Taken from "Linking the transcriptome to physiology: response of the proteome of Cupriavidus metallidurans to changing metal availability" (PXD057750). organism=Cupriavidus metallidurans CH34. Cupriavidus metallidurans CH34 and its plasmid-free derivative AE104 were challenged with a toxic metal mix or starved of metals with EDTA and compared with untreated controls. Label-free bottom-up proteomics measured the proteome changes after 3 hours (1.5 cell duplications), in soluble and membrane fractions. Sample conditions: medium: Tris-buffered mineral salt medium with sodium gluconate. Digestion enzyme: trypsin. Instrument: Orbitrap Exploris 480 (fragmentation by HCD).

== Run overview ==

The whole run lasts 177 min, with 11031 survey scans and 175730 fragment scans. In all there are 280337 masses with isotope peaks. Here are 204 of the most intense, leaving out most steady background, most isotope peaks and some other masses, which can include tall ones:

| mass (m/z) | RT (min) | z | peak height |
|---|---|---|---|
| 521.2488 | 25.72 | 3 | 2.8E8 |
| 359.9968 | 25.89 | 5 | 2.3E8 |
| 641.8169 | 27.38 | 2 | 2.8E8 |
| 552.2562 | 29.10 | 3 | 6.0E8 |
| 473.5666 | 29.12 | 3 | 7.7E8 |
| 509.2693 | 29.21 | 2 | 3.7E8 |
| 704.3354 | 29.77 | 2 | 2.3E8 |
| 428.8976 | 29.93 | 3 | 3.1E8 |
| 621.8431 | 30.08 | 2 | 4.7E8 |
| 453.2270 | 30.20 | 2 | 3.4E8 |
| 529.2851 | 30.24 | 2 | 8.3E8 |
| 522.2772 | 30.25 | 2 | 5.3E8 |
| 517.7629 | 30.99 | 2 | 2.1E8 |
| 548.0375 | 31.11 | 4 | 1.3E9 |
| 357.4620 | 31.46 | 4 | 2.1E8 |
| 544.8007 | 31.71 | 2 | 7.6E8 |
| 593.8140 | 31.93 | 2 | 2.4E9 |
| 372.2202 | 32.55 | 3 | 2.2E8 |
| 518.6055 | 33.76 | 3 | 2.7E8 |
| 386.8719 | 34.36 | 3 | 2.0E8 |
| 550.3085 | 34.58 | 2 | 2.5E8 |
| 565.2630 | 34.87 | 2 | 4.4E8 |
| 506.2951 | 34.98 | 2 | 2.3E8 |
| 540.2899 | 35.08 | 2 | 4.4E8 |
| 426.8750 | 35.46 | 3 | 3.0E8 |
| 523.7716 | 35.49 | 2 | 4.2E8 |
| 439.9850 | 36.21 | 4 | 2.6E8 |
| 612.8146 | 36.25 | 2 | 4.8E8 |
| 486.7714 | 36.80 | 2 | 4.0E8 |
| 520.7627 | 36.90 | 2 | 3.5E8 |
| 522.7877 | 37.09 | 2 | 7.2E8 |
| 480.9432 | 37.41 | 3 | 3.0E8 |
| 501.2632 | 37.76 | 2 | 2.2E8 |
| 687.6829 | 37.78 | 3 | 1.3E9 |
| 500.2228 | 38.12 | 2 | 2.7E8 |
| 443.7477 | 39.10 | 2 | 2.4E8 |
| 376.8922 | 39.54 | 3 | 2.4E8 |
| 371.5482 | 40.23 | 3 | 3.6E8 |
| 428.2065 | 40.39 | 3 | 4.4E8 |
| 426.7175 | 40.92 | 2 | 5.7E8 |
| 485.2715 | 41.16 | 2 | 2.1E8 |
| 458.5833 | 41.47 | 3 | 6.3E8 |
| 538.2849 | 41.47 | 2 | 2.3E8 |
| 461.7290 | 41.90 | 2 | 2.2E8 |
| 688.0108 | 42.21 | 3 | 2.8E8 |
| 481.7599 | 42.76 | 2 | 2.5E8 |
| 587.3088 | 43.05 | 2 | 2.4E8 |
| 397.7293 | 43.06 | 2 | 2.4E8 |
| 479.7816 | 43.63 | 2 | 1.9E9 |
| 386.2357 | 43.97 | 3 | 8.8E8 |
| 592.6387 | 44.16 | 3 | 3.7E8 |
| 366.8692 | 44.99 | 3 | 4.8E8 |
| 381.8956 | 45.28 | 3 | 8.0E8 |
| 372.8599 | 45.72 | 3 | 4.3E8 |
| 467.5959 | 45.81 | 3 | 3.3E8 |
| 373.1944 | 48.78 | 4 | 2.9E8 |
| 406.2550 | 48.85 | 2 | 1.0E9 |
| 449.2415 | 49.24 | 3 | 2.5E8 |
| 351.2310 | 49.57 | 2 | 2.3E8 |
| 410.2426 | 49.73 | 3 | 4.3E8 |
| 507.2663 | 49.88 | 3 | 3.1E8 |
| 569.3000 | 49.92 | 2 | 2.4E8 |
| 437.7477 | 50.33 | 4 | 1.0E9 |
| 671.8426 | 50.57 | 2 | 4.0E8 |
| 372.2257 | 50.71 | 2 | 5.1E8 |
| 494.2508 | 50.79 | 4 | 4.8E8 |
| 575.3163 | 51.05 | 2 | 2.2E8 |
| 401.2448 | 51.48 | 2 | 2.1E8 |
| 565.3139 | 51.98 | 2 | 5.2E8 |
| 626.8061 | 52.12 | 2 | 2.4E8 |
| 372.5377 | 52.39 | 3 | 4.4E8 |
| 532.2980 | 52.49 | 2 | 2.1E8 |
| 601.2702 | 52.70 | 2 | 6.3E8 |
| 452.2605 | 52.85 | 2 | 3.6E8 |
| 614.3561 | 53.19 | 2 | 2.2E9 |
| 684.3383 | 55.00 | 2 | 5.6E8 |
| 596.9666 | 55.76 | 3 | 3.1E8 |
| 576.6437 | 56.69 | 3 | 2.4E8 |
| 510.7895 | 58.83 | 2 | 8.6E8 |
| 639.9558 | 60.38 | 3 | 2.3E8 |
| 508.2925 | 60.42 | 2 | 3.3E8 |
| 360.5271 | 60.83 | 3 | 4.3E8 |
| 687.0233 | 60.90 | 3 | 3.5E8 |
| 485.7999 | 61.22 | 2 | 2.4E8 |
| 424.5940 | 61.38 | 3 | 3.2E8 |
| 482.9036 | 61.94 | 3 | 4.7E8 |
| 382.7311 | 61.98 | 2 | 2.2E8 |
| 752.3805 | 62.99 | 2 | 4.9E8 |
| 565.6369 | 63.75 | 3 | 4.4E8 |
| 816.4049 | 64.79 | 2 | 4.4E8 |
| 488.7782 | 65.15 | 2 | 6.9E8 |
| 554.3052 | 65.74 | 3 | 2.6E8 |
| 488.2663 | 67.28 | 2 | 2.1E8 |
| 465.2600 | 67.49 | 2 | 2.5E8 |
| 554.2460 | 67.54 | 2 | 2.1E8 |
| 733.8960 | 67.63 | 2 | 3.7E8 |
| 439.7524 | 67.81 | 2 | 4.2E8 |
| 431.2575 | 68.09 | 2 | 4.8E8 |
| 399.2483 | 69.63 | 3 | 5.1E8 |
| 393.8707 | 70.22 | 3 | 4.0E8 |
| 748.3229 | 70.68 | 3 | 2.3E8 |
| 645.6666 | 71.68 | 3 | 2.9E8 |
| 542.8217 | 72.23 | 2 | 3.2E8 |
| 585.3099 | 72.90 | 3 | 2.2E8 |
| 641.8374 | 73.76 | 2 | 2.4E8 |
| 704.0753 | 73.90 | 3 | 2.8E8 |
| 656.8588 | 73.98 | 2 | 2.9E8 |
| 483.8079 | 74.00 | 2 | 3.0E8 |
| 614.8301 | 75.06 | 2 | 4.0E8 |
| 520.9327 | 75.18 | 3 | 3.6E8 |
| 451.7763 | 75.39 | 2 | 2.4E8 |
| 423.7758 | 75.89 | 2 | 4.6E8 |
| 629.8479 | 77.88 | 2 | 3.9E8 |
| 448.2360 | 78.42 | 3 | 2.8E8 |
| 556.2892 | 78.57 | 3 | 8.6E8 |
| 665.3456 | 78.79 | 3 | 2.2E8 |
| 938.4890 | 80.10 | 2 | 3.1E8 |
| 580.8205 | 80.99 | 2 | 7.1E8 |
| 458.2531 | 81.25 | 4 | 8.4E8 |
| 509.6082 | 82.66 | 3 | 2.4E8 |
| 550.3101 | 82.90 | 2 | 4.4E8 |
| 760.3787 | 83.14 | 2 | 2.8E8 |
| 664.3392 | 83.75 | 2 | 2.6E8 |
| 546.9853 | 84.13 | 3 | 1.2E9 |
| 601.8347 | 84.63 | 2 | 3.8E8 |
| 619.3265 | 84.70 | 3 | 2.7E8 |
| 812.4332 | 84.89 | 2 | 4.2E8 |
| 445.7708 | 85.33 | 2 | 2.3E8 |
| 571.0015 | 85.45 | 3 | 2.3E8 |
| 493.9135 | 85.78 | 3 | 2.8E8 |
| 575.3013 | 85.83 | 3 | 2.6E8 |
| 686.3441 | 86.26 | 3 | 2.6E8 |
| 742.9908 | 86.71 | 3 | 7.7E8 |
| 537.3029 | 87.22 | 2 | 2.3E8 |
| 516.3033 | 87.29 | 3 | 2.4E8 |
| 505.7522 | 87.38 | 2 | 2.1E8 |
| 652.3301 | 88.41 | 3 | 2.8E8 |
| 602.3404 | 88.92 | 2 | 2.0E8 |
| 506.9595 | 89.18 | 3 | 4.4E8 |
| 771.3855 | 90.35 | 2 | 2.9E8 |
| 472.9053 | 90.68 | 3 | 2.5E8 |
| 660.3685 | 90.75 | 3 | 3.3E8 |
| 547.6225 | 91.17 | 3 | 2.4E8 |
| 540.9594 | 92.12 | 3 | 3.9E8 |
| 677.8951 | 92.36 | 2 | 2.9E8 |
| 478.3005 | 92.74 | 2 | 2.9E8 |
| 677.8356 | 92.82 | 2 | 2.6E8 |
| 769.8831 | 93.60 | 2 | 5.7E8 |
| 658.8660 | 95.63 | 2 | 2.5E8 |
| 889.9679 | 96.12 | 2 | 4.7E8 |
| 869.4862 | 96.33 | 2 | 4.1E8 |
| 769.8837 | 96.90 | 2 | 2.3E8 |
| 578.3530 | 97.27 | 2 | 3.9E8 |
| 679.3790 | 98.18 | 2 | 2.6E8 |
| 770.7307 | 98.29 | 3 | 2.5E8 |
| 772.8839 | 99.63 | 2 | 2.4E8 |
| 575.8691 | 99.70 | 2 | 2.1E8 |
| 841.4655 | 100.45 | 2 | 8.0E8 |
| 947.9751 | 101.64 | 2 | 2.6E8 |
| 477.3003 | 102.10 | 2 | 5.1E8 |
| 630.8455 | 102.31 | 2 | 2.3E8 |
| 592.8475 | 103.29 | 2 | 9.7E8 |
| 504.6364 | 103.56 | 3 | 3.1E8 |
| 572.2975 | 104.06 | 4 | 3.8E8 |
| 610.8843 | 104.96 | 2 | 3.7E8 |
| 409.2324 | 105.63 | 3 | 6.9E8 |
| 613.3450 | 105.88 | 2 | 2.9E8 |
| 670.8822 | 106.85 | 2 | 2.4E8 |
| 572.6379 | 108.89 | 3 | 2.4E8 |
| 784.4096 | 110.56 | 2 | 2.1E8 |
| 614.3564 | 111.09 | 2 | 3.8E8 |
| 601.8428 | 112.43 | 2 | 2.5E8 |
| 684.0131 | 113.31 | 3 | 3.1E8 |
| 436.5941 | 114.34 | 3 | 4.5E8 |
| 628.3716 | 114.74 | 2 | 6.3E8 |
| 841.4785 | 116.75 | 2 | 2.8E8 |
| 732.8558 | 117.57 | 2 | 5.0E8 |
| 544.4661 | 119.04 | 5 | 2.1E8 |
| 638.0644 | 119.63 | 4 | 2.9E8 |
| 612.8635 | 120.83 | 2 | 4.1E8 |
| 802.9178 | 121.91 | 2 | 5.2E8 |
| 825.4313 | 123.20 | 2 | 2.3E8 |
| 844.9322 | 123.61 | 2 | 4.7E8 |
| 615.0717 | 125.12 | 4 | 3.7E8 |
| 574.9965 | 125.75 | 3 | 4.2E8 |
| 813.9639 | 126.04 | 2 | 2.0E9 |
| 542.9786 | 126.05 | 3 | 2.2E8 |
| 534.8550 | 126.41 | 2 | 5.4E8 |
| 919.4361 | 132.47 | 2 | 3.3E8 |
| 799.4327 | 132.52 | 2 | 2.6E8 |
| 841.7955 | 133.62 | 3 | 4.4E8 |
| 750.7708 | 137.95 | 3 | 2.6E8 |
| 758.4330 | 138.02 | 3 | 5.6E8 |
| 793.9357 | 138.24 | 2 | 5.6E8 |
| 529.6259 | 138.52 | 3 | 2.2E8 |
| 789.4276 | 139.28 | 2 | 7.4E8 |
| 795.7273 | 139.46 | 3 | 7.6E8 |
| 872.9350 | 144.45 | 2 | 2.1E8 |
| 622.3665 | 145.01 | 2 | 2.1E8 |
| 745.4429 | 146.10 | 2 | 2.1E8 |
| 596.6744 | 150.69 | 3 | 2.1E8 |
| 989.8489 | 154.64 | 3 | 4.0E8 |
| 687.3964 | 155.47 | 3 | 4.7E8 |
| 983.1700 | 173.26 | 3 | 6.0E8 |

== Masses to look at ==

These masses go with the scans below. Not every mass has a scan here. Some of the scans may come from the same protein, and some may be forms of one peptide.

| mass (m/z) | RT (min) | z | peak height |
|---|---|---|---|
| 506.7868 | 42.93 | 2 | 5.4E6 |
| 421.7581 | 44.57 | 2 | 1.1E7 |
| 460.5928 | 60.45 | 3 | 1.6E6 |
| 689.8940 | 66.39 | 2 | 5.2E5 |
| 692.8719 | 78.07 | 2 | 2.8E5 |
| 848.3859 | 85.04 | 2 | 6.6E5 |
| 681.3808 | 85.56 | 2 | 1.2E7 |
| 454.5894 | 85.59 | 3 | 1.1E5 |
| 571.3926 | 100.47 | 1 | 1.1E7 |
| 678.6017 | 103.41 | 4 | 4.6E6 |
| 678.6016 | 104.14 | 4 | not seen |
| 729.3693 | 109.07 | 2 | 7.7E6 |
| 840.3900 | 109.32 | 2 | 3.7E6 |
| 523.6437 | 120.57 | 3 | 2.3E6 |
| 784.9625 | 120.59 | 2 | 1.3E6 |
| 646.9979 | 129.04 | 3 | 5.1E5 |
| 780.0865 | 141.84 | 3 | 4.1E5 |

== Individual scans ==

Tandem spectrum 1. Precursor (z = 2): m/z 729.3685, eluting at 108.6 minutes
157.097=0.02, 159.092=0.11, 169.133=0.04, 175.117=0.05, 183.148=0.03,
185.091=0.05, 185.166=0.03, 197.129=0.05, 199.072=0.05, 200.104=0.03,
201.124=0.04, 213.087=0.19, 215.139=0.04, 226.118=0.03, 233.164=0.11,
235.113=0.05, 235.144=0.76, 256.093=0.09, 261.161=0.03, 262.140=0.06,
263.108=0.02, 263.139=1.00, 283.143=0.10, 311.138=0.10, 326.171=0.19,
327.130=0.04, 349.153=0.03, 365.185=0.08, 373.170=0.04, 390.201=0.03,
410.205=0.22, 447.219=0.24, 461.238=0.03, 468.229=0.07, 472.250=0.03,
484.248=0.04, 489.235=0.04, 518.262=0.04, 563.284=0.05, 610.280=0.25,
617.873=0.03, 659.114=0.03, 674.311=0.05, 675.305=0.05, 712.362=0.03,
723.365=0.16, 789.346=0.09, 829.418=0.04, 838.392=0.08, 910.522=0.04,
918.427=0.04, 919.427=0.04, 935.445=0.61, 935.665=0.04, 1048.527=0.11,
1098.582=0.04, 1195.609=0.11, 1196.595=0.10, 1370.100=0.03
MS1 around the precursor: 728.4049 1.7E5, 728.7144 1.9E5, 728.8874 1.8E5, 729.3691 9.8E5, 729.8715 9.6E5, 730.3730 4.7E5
Fragment matches: {"y2": 262.140, "y3": 390.201, "y4": 447.219, "y5": 610.280, "y6": 723.365, "y7": 838.392, "y8": 935.445, "y8²⁺": 468.229, "y9": 1048.527, "y10": 1195.609, "b2": 263.139, "b3": 410.205, "b10": 1196.595, "y3-NH3": 373.170, "y8-NH3": 918.427, "a2": 235.144, "internal PD-CO": 185.091, "internal PD": 213.087, "internal FL-CO": 233.164, "internal FL": 261.161, "internal YF-CO": 283.143, "internal YF": 311.138, "internal LPD": 326.171, "internal PDIY": 489.235, "internal PDIYGQ": 674.311, "y8-NH3 M+1": 919.427}
Peptide call: VYFLPDIYGQDK
Estimated probability: 0.99
Alternative assignments: -
From: L,D-TPase catalytic domain-containing protein (Rmet_3815, Q1LGP1)

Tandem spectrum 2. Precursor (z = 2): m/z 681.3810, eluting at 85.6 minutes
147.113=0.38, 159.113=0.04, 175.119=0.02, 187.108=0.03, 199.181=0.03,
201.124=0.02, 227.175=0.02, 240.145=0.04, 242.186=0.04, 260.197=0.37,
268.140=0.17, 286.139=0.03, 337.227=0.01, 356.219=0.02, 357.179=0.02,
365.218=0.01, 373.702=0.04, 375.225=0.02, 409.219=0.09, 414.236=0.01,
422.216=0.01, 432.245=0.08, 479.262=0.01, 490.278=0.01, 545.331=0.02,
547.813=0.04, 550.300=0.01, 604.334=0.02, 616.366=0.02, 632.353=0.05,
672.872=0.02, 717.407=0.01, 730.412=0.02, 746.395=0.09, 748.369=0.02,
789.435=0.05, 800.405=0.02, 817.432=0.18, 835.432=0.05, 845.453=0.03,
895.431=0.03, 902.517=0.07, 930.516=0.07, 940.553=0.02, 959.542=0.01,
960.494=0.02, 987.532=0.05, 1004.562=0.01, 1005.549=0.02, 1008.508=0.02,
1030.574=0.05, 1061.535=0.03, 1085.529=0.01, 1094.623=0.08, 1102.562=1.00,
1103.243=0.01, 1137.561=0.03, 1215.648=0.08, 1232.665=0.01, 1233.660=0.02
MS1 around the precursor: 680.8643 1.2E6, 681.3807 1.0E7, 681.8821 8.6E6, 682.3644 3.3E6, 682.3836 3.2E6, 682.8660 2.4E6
Fragment matches: {"y1": 147.113, "y2": 260.197, "y3": 375.225, "y4": 432.245, "y5": 545.331, "y6": 616.366, "y7": 730.412, "y9": 940.553, "y11": 1094.623, "y11²⁺": 547.813, "b2": 268.140, "b4": 422.216, "b6": 632.353, "b7": 746.395, "b7²⁺": 373.702, "b8": 817.432, "b8²⁺": 409.219, "b9": 930.516, "b10": 987.532, "b11": 1102.562, "b12": 1215.648, "y2-H2O": 242.186, "y4-H2O": 414.236, "y10-H2O²⁺": 490.278, "b8-NH3": 800.405, "b11-NH3": 1085.529, "a2": 240.145, "a8": 789.435, "a9": 902.517, "a10": 959.542, "parent-NH3²⁺": 672.872, "internal LGD": 286.139, "internal ALGD": 357.179, "internal PGPL": 365.218, "internal PGPLN": 479.262, "internal PGPLNA": 550.300}
Peptide call: [-17.0265]-QRPGPLNALGDIK
Estimated probability: 0.99
Alternative assignments: -
From: L,D-TPase catalytic domain-containing protein (Rmet_3815, Q1LGP1)

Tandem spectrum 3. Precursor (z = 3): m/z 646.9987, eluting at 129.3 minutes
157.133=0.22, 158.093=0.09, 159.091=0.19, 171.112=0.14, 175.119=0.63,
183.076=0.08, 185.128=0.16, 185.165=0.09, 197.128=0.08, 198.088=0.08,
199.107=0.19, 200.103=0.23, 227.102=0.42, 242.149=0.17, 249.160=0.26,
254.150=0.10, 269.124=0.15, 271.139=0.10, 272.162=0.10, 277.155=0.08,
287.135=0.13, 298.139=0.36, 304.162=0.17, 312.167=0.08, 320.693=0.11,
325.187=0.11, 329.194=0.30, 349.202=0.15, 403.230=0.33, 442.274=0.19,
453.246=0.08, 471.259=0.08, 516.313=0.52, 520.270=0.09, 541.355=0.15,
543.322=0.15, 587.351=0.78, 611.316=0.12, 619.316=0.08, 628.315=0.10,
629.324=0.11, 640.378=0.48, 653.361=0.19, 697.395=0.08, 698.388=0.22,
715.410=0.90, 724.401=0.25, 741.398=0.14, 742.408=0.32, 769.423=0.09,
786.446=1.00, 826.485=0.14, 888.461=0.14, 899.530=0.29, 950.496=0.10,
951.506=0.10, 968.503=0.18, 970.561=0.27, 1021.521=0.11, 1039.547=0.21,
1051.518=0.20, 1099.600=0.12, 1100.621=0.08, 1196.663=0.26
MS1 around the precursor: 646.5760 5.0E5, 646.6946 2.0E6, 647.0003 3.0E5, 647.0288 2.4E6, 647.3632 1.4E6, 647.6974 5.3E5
Fragment matches: {"y1": 175.119, "y5": 543.322, "y5²⁺": 272.162, "y6": 640.378, "y6²⁺": 320.693, "y15²⁺": 888.461, "b2": 277.155, "y1-NH3": 158.093, "a2": 249.160, "Imm-W": 159.091}
Peptide call: YIEFSPYWNVPPSIAR
Estimated probability: 0.50
Alternative assignments: -
From: L,D-TPase catalytic domain-containing protein (Rmet_3815, Q1LGP1), if the peptide is right

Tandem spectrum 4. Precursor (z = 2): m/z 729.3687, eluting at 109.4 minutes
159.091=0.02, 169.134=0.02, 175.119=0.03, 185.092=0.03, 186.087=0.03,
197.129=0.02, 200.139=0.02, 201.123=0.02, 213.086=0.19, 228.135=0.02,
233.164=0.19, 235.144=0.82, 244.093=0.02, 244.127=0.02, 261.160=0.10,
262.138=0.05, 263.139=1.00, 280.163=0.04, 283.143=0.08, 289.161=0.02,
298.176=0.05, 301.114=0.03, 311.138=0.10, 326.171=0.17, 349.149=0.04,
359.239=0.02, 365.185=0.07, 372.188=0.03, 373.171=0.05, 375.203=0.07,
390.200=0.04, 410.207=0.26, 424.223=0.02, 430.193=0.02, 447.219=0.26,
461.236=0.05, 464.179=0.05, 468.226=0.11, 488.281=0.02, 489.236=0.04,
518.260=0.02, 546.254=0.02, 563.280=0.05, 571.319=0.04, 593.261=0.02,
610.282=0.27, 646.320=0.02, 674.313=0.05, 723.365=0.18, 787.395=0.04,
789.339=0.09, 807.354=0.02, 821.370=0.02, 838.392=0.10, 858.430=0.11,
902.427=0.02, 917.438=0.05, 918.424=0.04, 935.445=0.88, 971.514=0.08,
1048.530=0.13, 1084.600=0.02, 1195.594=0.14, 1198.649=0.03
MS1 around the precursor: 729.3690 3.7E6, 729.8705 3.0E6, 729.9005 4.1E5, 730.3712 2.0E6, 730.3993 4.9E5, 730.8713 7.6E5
Same precursor as scan 1. Recurring here: that scan's y4, y5, y6, y7, y8, y8²⁺, y9 and y10.
Fragment matches: {"y2": 262.138, "y3": 390.200, "y4": 447.219, "y5": 610.282, "y6": 723.365, "y7": 838.392, "y8": 935.445, "y8²⁺": 468.226, "y9": 1048.530, "y10": 1195.594, "b2": 263.139, "b3": 410.207, "y2-H2O": 244.127, "y3-H2O": 372.188, "y3-NH3": 373.171, "y4-NH3": 430.193, "y5-NH3": 593.261, "y7-NH3": 821.370, "y8-H2O": 917.438, "y8-NH3": 918.424, "a2": 235.144, "internal PD-CO": 185.092, "internal GQ": 186.087, "internal PD": 213.086, "internal FL-CO": 233.164, "internal QD": 244.093, "internal FL": 261.160, "internal YF-CO": 283.143, "internal GQD": 301.114, "internal YF": 311.138, "internal LPD": 326.171, "internal YGQ": 349.149, "internal YFL": 424.223, "internal YGQD": 464.179, "internal PDIY": 489.236, "internal PDIYG": 546.254, "internal PDIYGQ": 674.313}
Peptide call: VYFLPDIYGQDK
Estimated probability: 0.99
Alternative assignments: -
From: L,D-TPase catalytic domain-containing protein (Rmet_3815, Q1LGP1)

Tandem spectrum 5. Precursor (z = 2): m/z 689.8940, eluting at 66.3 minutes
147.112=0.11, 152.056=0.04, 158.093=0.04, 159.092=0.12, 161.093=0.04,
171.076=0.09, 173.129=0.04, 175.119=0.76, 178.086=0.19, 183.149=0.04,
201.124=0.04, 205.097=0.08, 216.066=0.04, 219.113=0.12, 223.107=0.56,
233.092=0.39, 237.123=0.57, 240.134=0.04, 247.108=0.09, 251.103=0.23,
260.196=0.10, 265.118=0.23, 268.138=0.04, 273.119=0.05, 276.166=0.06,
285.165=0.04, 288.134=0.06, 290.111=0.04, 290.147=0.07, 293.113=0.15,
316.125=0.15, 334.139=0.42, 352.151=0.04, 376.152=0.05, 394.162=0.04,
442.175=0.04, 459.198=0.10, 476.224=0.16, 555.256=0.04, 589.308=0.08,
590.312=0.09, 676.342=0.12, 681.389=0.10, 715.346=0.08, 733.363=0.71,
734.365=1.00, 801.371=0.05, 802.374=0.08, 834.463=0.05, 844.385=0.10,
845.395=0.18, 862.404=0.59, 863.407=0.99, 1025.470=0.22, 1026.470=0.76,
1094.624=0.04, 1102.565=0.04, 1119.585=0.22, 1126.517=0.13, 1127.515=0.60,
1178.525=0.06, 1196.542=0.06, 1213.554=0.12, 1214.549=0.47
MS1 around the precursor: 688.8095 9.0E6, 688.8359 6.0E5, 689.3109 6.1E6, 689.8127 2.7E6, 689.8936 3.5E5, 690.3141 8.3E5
Against scan 2, the neutral mass is about 17.03 Da heavier. The peaks in common include that scan's y1, y2 and y11. Moved by the same mass: scan 2's b2 to 285.165, b8 to 834.463, b11 to 1119.585.
Fragment matches: {"y1": 147.112, "y2": 260.196, "y11": 1094.624, "b2": 285.165, "b8": 834.463, "b11": 1119.585, "b2-NH3": 268.138, "b11-NH3": 1102.565, "parent-NH3²⁺": 681.389}
Peptide call: QRPGPLNALGDIK
Estimated probability: 0.90
Alternative assignments: -
From: L,D-TPase catalytic domain-containing protein (Rmet_3815, Q1LGP1)
Probably mixed in: YSTYEGSLWDR/2 at m/z 688.81, with y1 175.119, b2 251.103, y2 290.147, b3 352.151, y3 476.224, y4 589.308, y5 676.342, y6 733.363, y7 862.404, y8 1025.470, y9 1126.517

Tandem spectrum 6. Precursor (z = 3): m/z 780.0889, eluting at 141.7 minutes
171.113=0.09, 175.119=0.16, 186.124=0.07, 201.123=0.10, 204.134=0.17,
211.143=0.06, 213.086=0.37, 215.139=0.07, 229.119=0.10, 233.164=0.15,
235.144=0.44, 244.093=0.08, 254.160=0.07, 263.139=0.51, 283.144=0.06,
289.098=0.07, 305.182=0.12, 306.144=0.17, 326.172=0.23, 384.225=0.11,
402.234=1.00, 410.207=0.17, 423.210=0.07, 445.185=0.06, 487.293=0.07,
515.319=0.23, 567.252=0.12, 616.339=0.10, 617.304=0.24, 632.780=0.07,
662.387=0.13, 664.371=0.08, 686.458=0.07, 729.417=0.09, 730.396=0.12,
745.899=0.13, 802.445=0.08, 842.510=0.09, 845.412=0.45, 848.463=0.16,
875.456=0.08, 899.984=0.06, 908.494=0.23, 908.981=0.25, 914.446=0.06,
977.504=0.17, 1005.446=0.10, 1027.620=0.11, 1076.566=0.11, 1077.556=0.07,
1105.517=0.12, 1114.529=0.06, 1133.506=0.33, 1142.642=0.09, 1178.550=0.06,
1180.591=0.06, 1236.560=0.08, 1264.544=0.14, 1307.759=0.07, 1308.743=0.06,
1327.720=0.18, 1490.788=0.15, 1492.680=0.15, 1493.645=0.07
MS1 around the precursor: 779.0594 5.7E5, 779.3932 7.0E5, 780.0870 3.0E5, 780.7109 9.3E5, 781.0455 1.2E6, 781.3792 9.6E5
Against scan 4, this peptide measures about 880.52 Da heavier. Shared peaks include scan 4's b2 and b3. Shifted by that mass, divided by the ion's charge: that scan's y2 to 1142.642 (y9 here), y4 to 1327.720 (y11 here), y5 to 1490.788 (y12 here), y8²⁺ to 908.494 (y15²⁺ here).
Fragment matches: {"y1": 175.119, "y4": 487.293, "y5": 616.339, "y6": 729.417, "y7": 842.510, "y8": 1027.620, "y9": 1142.642, "y11": 1327.720, "y11²⁺": 664.371, "y12": 1490.788, "y12²⁺": 745.899, "y13²⁺": 802.445, "y15²⁺": 908.494, "b2": 263.139, "b3": 410.207, "b7": 848.463, "y15-NH3²⁺": 899.984, "a2": 235.144, "internal LPD": 326.172}
Peptide call: VYFLPDIYGQDK[+57.0215]LLEQALR
Estimated probability: 0.90
Alternative assignments: -
From: L,D-TPase catalytic domain-containing protein (Rmet_3815, Q1LGP1)

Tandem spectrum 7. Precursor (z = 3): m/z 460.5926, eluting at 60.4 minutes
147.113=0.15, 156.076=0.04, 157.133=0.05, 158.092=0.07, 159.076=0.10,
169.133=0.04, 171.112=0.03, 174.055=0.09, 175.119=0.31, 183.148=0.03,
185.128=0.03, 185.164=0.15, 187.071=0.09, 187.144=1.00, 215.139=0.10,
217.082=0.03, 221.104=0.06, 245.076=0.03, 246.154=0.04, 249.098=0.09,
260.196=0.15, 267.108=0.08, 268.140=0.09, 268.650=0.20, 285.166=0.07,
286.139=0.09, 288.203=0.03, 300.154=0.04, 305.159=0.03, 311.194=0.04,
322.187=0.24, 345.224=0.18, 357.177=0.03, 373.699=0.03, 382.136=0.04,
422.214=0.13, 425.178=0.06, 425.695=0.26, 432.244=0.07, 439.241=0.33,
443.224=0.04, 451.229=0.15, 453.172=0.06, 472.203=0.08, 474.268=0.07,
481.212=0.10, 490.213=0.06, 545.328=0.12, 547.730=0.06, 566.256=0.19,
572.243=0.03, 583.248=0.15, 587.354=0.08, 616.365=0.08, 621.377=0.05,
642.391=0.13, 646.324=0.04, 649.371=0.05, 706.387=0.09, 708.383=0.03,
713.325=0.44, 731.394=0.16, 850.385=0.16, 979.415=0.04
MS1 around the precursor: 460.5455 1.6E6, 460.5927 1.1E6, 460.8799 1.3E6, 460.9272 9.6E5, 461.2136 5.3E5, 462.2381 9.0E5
Compared with scan 5, the neutral mass is about 0.98 Da heavier. Shared peaks include scan 5's b2, y1 and y2.
Fragment matches: {"y1": 147.113, "y2": 260.196, "y4": 432.244, "y5": 545.328, "y6": 616.365, "y7": 731.394, "b2": 285.166, "b4": 439.241, "b5²⁺": 268.650, "b6": 649.371, "b2-NH3": 268.140, "b4-NH3": 422.214, "b7-H2O²⁺": 373.699, "internal LGD": 286.139, "internal LN[+0.9840]A": 300.154, "internal N[+0.9840]ALG": 357.177}
Peptide call: QRPGPLN[+0.9840]ALGDIK
Estimated probability: 0.99
Alternative assignments: -
From: L,D-TPase catalytic domain-containing protein (Rmet_3815, Q1LGP1)

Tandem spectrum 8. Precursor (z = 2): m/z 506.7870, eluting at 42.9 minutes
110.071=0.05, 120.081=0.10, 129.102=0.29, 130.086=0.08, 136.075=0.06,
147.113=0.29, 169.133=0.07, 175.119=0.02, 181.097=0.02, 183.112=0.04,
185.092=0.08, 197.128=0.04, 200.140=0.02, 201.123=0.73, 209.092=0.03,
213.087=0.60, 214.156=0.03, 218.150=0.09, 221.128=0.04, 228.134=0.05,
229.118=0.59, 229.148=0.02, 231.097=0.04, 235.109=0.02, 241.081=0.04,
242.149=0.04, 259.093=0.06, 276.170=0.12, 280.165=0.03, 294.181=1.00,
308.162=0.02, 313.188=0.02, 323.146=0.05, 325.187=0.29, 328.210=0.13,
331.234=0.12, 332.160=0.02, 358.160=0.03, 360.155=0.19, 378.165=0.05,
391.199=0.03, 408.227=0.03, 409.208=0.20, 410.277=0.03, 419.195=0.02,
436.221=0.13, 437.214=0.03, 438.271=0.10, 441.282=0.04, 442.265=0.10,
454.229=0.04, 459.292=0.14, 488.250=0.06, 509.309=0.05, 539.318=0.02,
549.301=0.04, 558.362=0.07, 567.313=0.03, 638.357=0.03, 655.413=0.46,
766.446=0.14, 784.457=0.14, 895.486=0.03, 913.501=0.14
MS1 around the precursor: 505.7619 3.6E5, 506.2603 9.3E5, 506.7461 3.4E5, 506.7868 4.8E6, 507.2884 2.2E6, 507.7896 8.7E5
Fragment matches: {"y1": 147.113, "y2": 218.150, "y3": 331.234, "y4": 459.292, "y5": 558.362, "y6": 655.413, "y6²⁺": 328.210, "y7": 784.457, "y8": 913.501, "b2": 229.118, "b3": 358.160, "y1-H2O": 129.102, "y1-NH3": 130.086, "y2-H2O": 200.140, "y4-H2O": 441.282, "y4-NH3": 442.265, "y7-H2O": 766.446, "y8-H2O": 895.486, "a2": 201.123, "internal PV-CO": 169.133, "internal PV": 197.128, "internal QL-CO": 214.156, "internal VQ": 228.134, "internal EE-CO": 231.097, "internal EE-H2O": 241.081, "internal QL": 242.149, "internal EE": 259.093, "internal QLA": 313.188, "internal PVQ": 325.187, "internal PVQL": 438.271, "internal EPVQ": 454.229, "internal PVQLA": 509.309}
Peptide call: VEEPVQLAK
Estimated probability: 0.99
Alternative assignments: -
From: L,D-TPase catalytic domain-containing protein (Rmet_3815, Q1LGP1)

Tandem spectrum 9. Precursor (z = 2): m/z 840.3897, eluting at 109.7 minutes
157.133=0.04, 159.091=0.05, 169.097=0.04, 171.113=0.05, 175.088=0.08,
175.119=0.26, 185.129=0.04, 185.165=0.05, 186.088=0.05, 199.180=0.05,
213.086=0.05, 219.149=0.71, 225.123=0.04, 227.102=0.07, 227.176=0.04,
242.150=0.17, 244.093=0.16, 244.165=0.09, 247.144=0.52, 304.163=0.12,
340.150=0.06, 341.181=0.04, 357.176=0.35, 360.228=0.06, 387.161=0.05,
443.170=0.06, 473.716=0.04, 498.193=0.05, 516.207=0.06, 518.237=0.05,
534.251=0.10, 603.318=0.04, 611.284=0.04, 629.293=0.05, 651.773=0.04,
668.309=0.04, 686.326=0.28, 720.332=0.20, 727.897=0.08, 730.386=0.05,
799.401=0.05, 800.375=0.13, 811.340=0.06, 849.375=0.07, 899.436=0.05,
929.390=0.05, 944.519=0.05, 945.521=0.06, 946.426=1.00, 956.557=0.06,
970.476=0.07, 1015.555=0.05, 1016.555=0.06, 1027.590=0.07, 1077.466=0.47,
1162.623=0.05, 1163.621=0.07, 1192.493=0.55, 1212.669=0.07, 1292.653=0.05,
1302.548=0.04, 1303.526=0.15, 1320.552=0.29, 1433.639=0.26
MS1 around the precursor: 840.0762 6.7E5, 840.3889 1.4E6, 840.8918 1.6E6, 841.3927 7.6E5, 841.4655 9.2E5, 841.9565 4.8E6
Fragment matches: {"y1": 175.119, "y2": 304.163, "y4": 534.251, "y5": 720.332, "y6": 849.375, "y7": 946.426, "y7²⁺": 473.716, "y8": 1077.466, "y9": 1192.493, "y10": 1320.552, "y11": 1433.639, "b2": 247.144, "b3": 360.228, "b5": 603.318, "y10-H2O": 1302.548, "y10-NH3": 1303.526, "y10-H2O²⁺": 651.773, "a2": 219.149, "internal PE": 227.102, "internal LQ": 242.150, "internal QD": 244.093, "internal LQD": 357.176, "Imm-W": 159.091}
Peptide call: FVLQDMPEWTEER
Estimated probability: 0.99
Alternative assignments: -
From: L,D-TPase catalytic domain-containing protein (Rmet_3815, Q1LGP1)

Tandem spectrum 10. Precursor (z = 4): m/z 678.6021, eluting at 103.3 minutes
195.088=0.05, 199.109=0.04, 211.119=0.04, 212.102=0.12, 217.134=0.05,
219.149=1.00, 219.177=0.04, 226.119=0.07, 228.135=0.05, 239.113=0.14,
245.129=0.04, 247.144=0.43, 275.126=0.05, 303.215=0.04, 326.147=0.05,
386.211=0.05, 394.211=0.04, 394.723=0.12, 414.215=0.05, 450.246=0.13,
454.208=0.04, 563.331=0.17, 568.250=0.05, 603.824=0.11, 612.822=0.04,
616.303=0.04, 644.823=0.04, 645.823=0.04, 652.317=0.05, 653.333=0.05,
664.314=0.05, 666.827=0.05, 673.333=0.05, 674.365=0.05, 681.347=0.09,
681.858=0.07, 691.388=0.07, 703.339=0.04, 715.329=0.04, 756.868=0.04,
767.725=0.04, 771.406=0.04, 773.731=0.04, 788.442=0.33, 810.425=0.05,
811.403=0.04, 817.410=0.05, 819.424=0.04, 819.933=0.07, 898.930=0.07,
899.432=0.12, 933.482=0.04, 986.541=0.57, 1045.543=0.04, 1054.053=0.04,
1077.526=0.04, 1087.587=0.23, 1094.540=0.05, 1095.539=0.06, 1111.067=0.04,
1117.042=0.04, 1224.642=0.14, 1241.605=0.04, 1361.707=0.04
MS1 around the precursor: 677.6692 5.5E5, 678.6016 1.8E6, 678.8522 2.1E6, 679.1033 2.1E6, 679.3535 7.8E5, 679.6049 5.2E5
Fragment matches: {"y3": 450.246, "y4": 563.331, "y5": 691.388, "y6": 788.442, "y6²⁺": 394.723, "y8": 986.541, "y9": 1087.587, "y10": 1224.642, "y10²⁺": 612.822, "y11": 1361.707, "y11²⁺": 681.347, "y13²⁺": 819.424, "y17²⁺": 1054.053, "y18²⁺": 1111.067, "b2": 247.144, "b3": 394.211, "y5-NH3": 674.365, "y6-NH3": 771.406, "y6-NH3²⁺": 386.211, "y10-H2O²⁺": 603.824, "y13-H2O²⁺": 810.425, "y17-NH3²⁺": 1045.543, "a2": 219.149, "internal TP": 199.109, "internal HT-CO": 211.119, "internal PN": 212.102, "internal FP-CO": 217.134, "internal PQ": 226.119, "internal NI": 228.135, "internal HT": 239.113, "internal FP": 245.129, "internal HH": 275.126, "internal PNN": 326.147, "internal YLH": 414.215, "internal PNNQ": 454.208, "internal PNNQN": 568.250, "y13²⁺ M+1": 819.933}
Peptide call: FVFPNNQNIYLHHTPTPQLFQR
Estimated probability: 0.99
Alternative assignments: -
From: L,D-TPase catalytic domain-containing protein (Rmet_3815, Q1LGP1)

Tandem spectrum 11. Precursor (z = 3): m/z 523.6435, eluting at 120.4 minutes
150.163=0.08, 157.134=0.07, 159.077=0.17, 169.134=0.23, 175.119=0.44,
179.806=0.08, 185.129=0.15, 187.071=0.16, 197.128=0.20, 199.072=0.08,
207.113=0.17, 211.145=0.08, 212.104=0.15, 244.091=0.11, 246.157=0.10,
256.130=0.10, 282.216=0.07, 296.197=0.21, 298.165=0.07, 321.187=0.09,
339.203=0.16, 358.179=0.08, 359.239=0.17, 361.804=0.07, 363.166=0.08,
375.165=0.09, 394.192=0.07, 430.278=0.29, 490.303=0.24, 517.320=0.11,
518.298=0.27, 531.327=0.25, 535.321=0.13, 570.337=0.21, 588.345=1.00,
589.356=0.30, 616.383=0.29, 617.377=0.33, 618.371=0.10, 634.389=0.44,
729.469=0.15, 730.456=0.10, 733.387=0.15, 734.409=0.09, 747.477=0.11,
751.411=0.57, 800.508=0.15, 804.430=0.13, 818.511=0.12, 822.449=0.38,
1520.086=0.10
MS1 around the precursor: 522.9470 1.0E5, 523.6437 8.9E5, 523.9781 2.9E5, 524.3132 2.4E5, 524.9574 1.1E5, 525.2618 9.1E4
Fragment matches: {"y1": 175.119, "y2": 246.157, "y3": 359.239, "y4": 430.278, "y5": 531.327, "y6": 588.345, "y7": 751.411, "y8": 822.449, "b3": 339.203, "b5": 535.321, "b6": 634.389, "b7": 747.477, "b8": 818.511, "y6-H2O": 570.337, "y8-H2O": 804.430, "b3-H2O": 321.187, "b5-H2O": 517.320, "b5-NH3": 518.298, "b6-H2O": 616.383, "b7-H2O": 729.469, "b7-NH3": 730.456, "b8-H2O": 800.508, "internal LA-CO": 157.134, "internal GT": 159.077, "internal PV-CO": 169.134, "internal LA": 185.129, "internal PV": 197.128, "internal PL": 211.145, "internal PVV": 296.197}
Peptide call: QPLPVVLAYGTAIAR
Estimated probability: 0.99
Alternative assignments: -
From: L,D-TPase catalytic domain-containing protein (Rmet_3815, Q1LGP1)

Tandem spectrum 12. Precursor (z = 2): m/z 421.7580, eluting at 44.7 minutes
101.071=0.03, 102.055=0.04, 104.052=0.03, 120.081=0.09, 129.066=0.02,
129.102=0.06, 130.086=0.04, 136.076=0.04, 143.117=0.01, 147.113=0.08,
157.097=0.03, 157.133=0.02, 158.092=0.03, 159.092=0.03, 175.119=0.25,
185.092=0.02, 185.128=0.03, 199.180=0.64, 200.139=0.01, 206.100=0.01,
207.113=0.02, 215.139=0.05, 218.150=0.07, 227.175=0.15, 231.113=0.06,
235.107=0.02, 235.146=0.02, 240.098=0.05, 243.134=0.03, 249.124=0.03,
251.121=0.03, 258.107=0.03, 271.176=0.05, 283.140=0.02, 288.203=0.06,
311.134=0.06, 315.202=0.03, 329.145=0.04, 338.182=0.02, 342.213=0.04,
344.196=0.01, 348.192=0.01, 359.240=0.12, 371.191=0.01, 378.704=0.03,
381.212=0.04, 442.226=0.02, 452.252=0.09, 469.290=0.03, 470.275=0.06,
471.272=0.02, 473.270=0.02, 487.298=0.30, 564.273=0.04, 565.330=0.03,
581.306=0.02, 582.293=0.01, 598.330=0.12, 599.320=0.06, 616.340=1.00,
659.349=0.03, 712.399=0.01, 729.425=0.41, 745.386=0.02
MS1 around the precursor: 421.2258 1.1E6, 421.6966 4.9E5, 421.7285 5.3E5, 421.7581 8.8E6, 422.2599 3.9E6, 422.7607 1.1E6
Relative to scan 6, this peptide measures about 1495.74 Da lighter. Recurring here: that scan's y1, y4, y5 and y6.
Fragment matches: {"y1": 175.119, "y2": 288.203, "y3": 359.240, "y4": 487.298, "y5": 616.340, "y6": 729.425, "b2": 227.175, "y1-NH3": 158.092, "y2-NH3": 271.176, "y3-NH3": 342.213, "y4-H2O": 469.290, "y4-NH3": 470.275, "y5-H2O": 598.330, "y5-NH3": 599.320, "y6-NH3": 712.399, "a2": 199.180, "internal AL-CO": 157.133, "internal AL": 185.128, "internal LE-CO": 215.139, "internal EQ-H2O": 240.098, "internal LE": 243.134, "internal EQ": 258.107, "internal EQA-H2O": 311.134, "internal EQA": 329.145, "internal LEQ": 371.191, "internal LEQA": 442.226, "Imm-Q": 101.071, "Imm-E": 102.055}
Peptide call: LLEQALR
Estimated probability: 0.99
Alternative assignments: -
From: L,D-TPase catalytic domain-containing protein (Rmet_3815, Q1LGP1)

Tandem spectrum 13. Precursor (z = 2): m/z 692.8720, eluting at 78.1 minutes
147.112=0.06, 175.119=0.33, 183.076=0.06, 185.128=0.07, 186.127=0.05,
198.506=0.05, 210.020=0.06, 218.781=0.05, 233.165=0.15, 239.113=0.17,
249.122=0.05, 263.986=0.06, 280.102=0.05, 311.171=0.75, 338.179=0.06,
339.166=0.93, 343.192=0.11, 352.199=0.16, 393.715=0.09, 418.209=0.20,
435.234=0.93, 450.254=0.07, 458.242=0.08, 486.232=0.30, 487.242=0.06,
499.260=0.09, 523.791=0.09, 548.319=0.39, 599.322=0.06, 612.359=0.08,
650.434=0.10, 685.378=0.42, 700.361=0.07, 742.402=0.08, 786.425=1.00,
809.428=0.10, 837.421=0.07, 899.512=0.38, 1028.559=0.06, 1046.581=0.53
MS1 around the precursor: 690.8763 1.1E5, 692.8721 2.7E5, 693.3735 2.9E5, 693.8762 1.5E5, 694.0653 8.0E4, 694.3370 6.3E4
Fragment matches: nothing assigned
Peptide call: none found

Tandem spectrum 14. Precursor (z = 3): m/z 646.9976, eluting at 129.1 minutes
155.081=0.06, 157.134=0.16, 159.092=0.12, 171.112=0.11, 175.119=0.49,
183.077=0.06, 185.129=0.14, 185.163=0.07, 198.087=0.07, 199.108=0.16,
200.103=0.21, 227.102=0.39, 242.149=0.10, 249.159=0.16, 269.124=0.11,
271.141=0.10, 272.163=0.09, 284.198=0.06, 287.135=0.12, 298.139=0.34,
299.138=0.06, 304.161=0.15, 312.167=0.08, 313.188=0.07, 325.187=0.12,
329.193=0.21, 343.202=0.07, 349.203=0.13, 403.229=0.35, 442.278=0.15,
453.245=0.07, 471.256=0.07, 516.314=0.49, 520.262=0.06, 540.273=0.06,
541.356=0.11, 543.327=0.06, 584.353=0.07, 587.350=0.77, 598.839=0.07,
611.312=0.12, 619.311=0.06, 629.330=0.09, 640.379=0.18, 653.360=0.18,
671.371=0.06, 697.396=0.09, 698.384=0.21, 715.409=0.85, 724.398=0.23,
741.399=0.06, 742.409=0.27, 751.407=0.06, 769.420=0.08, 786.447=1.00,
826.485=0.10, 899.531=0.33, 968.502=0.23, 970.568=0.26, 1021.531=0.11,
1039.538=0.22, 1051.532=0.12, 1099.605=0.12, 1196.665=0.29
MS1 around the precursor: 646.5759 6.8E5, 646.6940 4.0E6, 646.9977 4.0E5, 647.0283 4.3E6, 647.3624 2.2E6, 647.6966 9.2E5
Fragment matches: {"y1": 175.119, "y5": 543.327, "y5²⁺": 272.163, "y6": 640.379, "a2": 249.159, "Imm-W": 159.092}
Peptide call: YIEFSPYWNVPPSIAR
Estimated probability: 0.35
Alternative assignments: -
From: L,D-TPase catalytic domain-containing protein (Rmet_3815, Q1LGP1), if the peptide is right

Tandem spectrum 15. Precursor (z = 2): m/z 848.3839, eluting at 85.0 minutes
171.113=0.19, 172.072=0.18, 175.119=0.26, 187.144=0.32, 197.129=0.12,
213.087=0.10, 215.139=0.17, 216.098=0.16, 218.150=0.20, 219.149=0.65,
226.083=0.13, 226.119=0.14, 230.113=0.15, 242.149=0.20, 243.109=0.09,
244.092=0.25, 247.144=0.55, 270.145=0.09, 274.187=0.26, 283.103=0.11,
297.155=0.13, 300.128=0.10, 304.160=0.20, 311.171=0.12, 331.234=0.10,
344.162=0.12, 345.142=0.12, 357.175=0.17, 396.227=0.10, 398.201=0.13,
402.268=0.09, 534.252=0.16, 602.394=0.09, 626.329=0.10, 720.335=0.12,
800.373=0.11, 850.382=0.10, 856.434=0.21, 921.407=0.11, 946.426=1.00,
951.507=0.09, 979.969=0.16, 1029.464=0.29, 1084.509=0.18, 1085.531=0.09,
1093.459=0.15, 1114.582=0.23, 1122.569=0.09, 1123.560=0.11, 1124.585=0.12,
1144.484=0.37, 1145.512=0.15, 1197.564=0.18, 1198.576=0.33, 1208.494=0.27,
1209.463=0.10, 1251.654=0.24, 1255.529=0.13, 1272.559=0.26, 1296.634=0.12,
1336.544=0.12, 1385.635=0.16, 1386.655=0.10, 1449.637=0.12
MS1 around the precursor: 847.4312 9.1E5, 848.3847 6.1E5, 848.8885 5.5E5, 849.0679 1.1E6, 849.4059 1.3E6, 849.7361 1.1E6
Against scan 9, this peptide measures about 15.99 Da heavier. The peaks in common include scan 9's b2, y1, y2, y4, y5 and y7. Moved by the same mass: that scan's y8 to 1093.459, y9 to 1208.494, y10 to 1336.544, y11 to 1449.637.
Fragment matches: {"y1": 175.119, "y2": 304.160, "y4": 534.252, "y5": 720.335, "y7": 946.426, "y8": 1093.459, "y9": 1208.494, "y10": 1336.544, "y11": 1449.637, "b2": 247.144, "y8-CH4SO": 1029.464, "y9-CH4SO": 1144.484, "y11-CH4SO": 1385.635, "b9-NH3": 1145.512, "a2": 219.149, "internal LQD": 357.175}
Peptide call: FVLQDM[+15.9949]PEWTEER
Estimated probability: 0.99
Alternative assignments: -
From: L,D-TPase catalytic domain-containing protein (Rmet_3815, Q1LGP1)

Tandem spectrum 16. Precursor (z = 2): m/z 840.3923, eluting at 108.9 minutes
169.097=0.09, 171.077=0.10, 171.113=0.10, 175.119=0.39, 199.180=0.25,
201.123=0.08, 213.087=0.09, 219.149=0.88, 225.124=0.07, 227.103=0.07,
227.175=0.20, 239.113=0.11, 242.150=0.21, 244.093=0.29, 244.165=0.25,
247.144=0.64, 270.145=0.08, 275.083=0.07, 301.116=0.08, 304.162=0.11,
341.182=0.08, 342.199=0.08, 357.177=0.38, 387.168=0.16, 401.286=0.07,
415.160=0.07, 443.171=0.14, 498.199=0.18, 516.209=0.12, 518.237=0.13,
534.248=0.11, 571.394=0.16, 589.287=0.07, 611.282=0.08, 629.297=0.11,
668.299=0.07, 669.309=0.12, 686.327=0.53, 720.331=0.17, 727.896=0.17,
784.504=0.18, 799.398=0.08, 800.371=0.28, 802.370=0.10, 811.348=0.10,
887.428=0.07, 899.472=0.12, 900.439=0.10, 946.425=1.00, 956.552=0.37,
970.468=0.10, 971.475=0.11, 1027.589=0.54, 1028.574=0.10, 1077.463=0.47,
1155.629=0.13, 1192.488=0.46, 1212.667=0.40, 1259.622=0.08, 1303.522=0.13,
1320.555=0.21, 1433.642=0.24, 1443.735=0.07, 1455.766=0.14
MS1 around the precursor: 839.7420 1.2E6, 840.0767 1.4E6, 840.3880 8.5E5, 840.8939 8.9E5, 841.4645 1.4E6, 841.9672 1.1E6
Same precursor as scan 9. Recurring here: scan 9's y2, y4, y5, y7, y8, y9, y10 and y11.
Fragment matches: {"y1": 175.119, "y2": 304.162, "y4": 534.248, "y5": 720.331, "y7": 946.425, "y8": 1077.463, "y9": 1192.488, "y10": 1320.555, "y11": 1433.642, "b2": 247.144, "y10-NH3": 1303.522, "a2": 219.149, "internal LQD": 357.177}
Peptide call: FVLQDMPEWTEER
Estimated probability: 0.99
Alternative assignments: -
From: L,D-TPase catalytic domain-containing protein (Rmet_3815, Q1LGP1)

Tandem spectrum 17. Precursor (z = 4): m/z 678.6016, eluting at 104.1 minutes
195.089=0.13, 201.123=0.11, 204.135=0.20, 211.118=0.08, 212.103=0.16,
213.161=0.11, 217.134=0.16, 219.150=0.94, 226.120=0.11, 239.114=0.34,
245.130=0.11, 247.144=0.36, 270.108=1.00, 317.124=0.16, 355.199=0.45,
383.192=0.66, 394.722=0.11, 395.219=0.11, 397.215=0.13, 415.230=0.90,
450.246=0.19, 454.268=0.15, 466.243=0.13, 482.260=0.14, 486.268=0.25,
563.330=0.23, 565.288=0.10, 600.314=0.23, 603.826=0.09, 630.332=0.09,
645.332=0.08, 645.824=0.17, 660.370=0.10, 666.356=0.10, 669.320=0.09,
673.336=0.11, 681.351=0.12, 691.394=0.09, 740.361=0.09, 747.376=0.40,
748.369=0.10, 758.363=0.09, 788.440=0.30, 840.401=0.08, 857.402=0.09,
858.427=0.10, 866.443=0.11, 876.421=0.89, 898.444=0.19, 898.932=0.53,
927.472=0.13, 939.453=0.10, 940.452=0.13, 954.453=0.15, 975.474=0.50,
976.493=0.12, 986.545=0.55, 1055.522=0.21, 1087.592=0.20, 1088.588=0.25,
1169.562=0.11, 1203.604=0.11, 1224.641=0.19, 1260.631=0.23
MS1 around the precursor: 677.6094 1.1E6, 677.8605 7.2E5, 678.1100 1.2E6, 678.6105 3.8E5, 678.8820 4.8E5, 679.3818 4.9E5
Same precursor as scan 10. Recurring here: scan 10's y4, y5, y6, y6²⁺, y8, y9, y10 and y11²⁺.
Fragment matches: {"y3": 450.246, "y4": 563.330, "y5": 691.394, "y6": 788.440, "y6²⁺": 394.722, "y8": 986.545, "y9": 1087.592, "y10": 1224.641, "y11²⁺": 681.351, "b2": 247.144, "y10-H2O²⁺": 603.826, "b21-NH3²⁺": 1260.631, "a2": 219.150, "internal PQLF": 486.268, "y9 M+1": 1088.588}
Peptide call: FVFPNNQNIYLHHTPTPQLFQR
Estimated probability: 0.90
Alternative assignments: -
From: L,D-TPase catalytic domain-containing protein (Rmet_3815, Q1LGP1)

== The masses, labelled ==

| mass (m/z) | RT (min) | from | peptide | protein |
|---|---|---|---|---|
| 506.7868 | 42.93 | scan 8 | VEEPVQLAK | L,D-TPase catalytic domain-containing protein (Q1LGP1) |
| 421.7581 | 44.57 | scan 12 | LLEQALR | L,D-TPase catalytic domain-containing protein (Q1LGP1) |
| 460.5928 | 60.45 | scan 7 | QRPGPLN[+0.9840]ALGDIK | L,D-TPase catalytic domain-containing protein (Q1LGP1) |
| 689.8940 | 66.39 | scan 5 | QRPGPLNALGDIK | L,D-TPase catalytic domain-containing protein (Q1LGP1) |
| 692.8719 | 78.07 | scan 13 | not assigned | - |
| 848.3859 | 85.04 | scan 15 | FVLQDM[+15.9949]PEWTEER | L,D-TPase catalytic domain-containing protein (Q1LGP1) |
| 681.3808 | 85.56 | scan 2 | [-17.0265]-QRPGPLNALGDIK | L,D-TPase catalytic domain-containing protein (Q1LGP1) |
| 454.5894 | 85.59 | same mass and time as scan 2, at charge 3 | [-17.0265]-QRPGPLNALGDIK | L,D-TPase catalytic domain-containing protein (Q1LGP1) |
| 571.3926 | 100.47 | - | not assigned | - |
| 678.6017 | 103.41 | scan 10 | FVFPNNQNIYLHHTPTPQLFQR | L,D-TPase catalytic domain-containing protein (Q1LGP1) |
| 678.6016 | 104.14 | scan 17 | FVFPNNQNIYLHHTPTPQLFQR | L,D-TPase catalytic domain-containing protein (Q1LGP1) |
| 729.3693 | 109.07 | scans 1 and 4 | VYFLPDIYGQDK | L,D-TPase catalytic domain-containing protein (Q1LGP1) |
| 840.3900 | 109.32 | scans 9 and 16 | FVLQDMPEWTEER | L,D-TPase catalytic domain-containing protein (Q1LGP1) |
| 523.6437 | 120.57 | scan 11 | QPLPVVLAYGTAIAR | L,D-TPase catalytic domain-containing protein (Q1LGP1) |
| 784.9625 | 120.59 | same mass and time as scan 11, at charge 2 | QPLPVVLAYGTAIAR | L,D-TPase catalytic domain-containing protein (Q1LGP1) |
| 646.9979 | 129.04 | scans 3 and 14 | YIEFSPYWNVPPSIAR (uncertain) | L,D-TPase catalytic domain-containing protein (Q1LGP1), if the peptide is right |
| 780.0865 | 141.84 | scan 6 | VYFLPDIYGQDK[+57.0215]LLEQALR | L,D-TPase catalytic domain-containing protein (Q1LGP1) |

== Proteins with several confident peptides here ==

- Scans 1, 2, 4, 5, 6, 7, 8, 9, 10, 11, 12, 15, 16 and 17: 8 peptides of L,D-TPase catalytic domain-containing protein (Rmet_3815, Q1LGP1). These scans cover residues 401-435, 447-468, 485-499 and 504-522 of its 540 residues. Scans 3 and 14 may belong here too.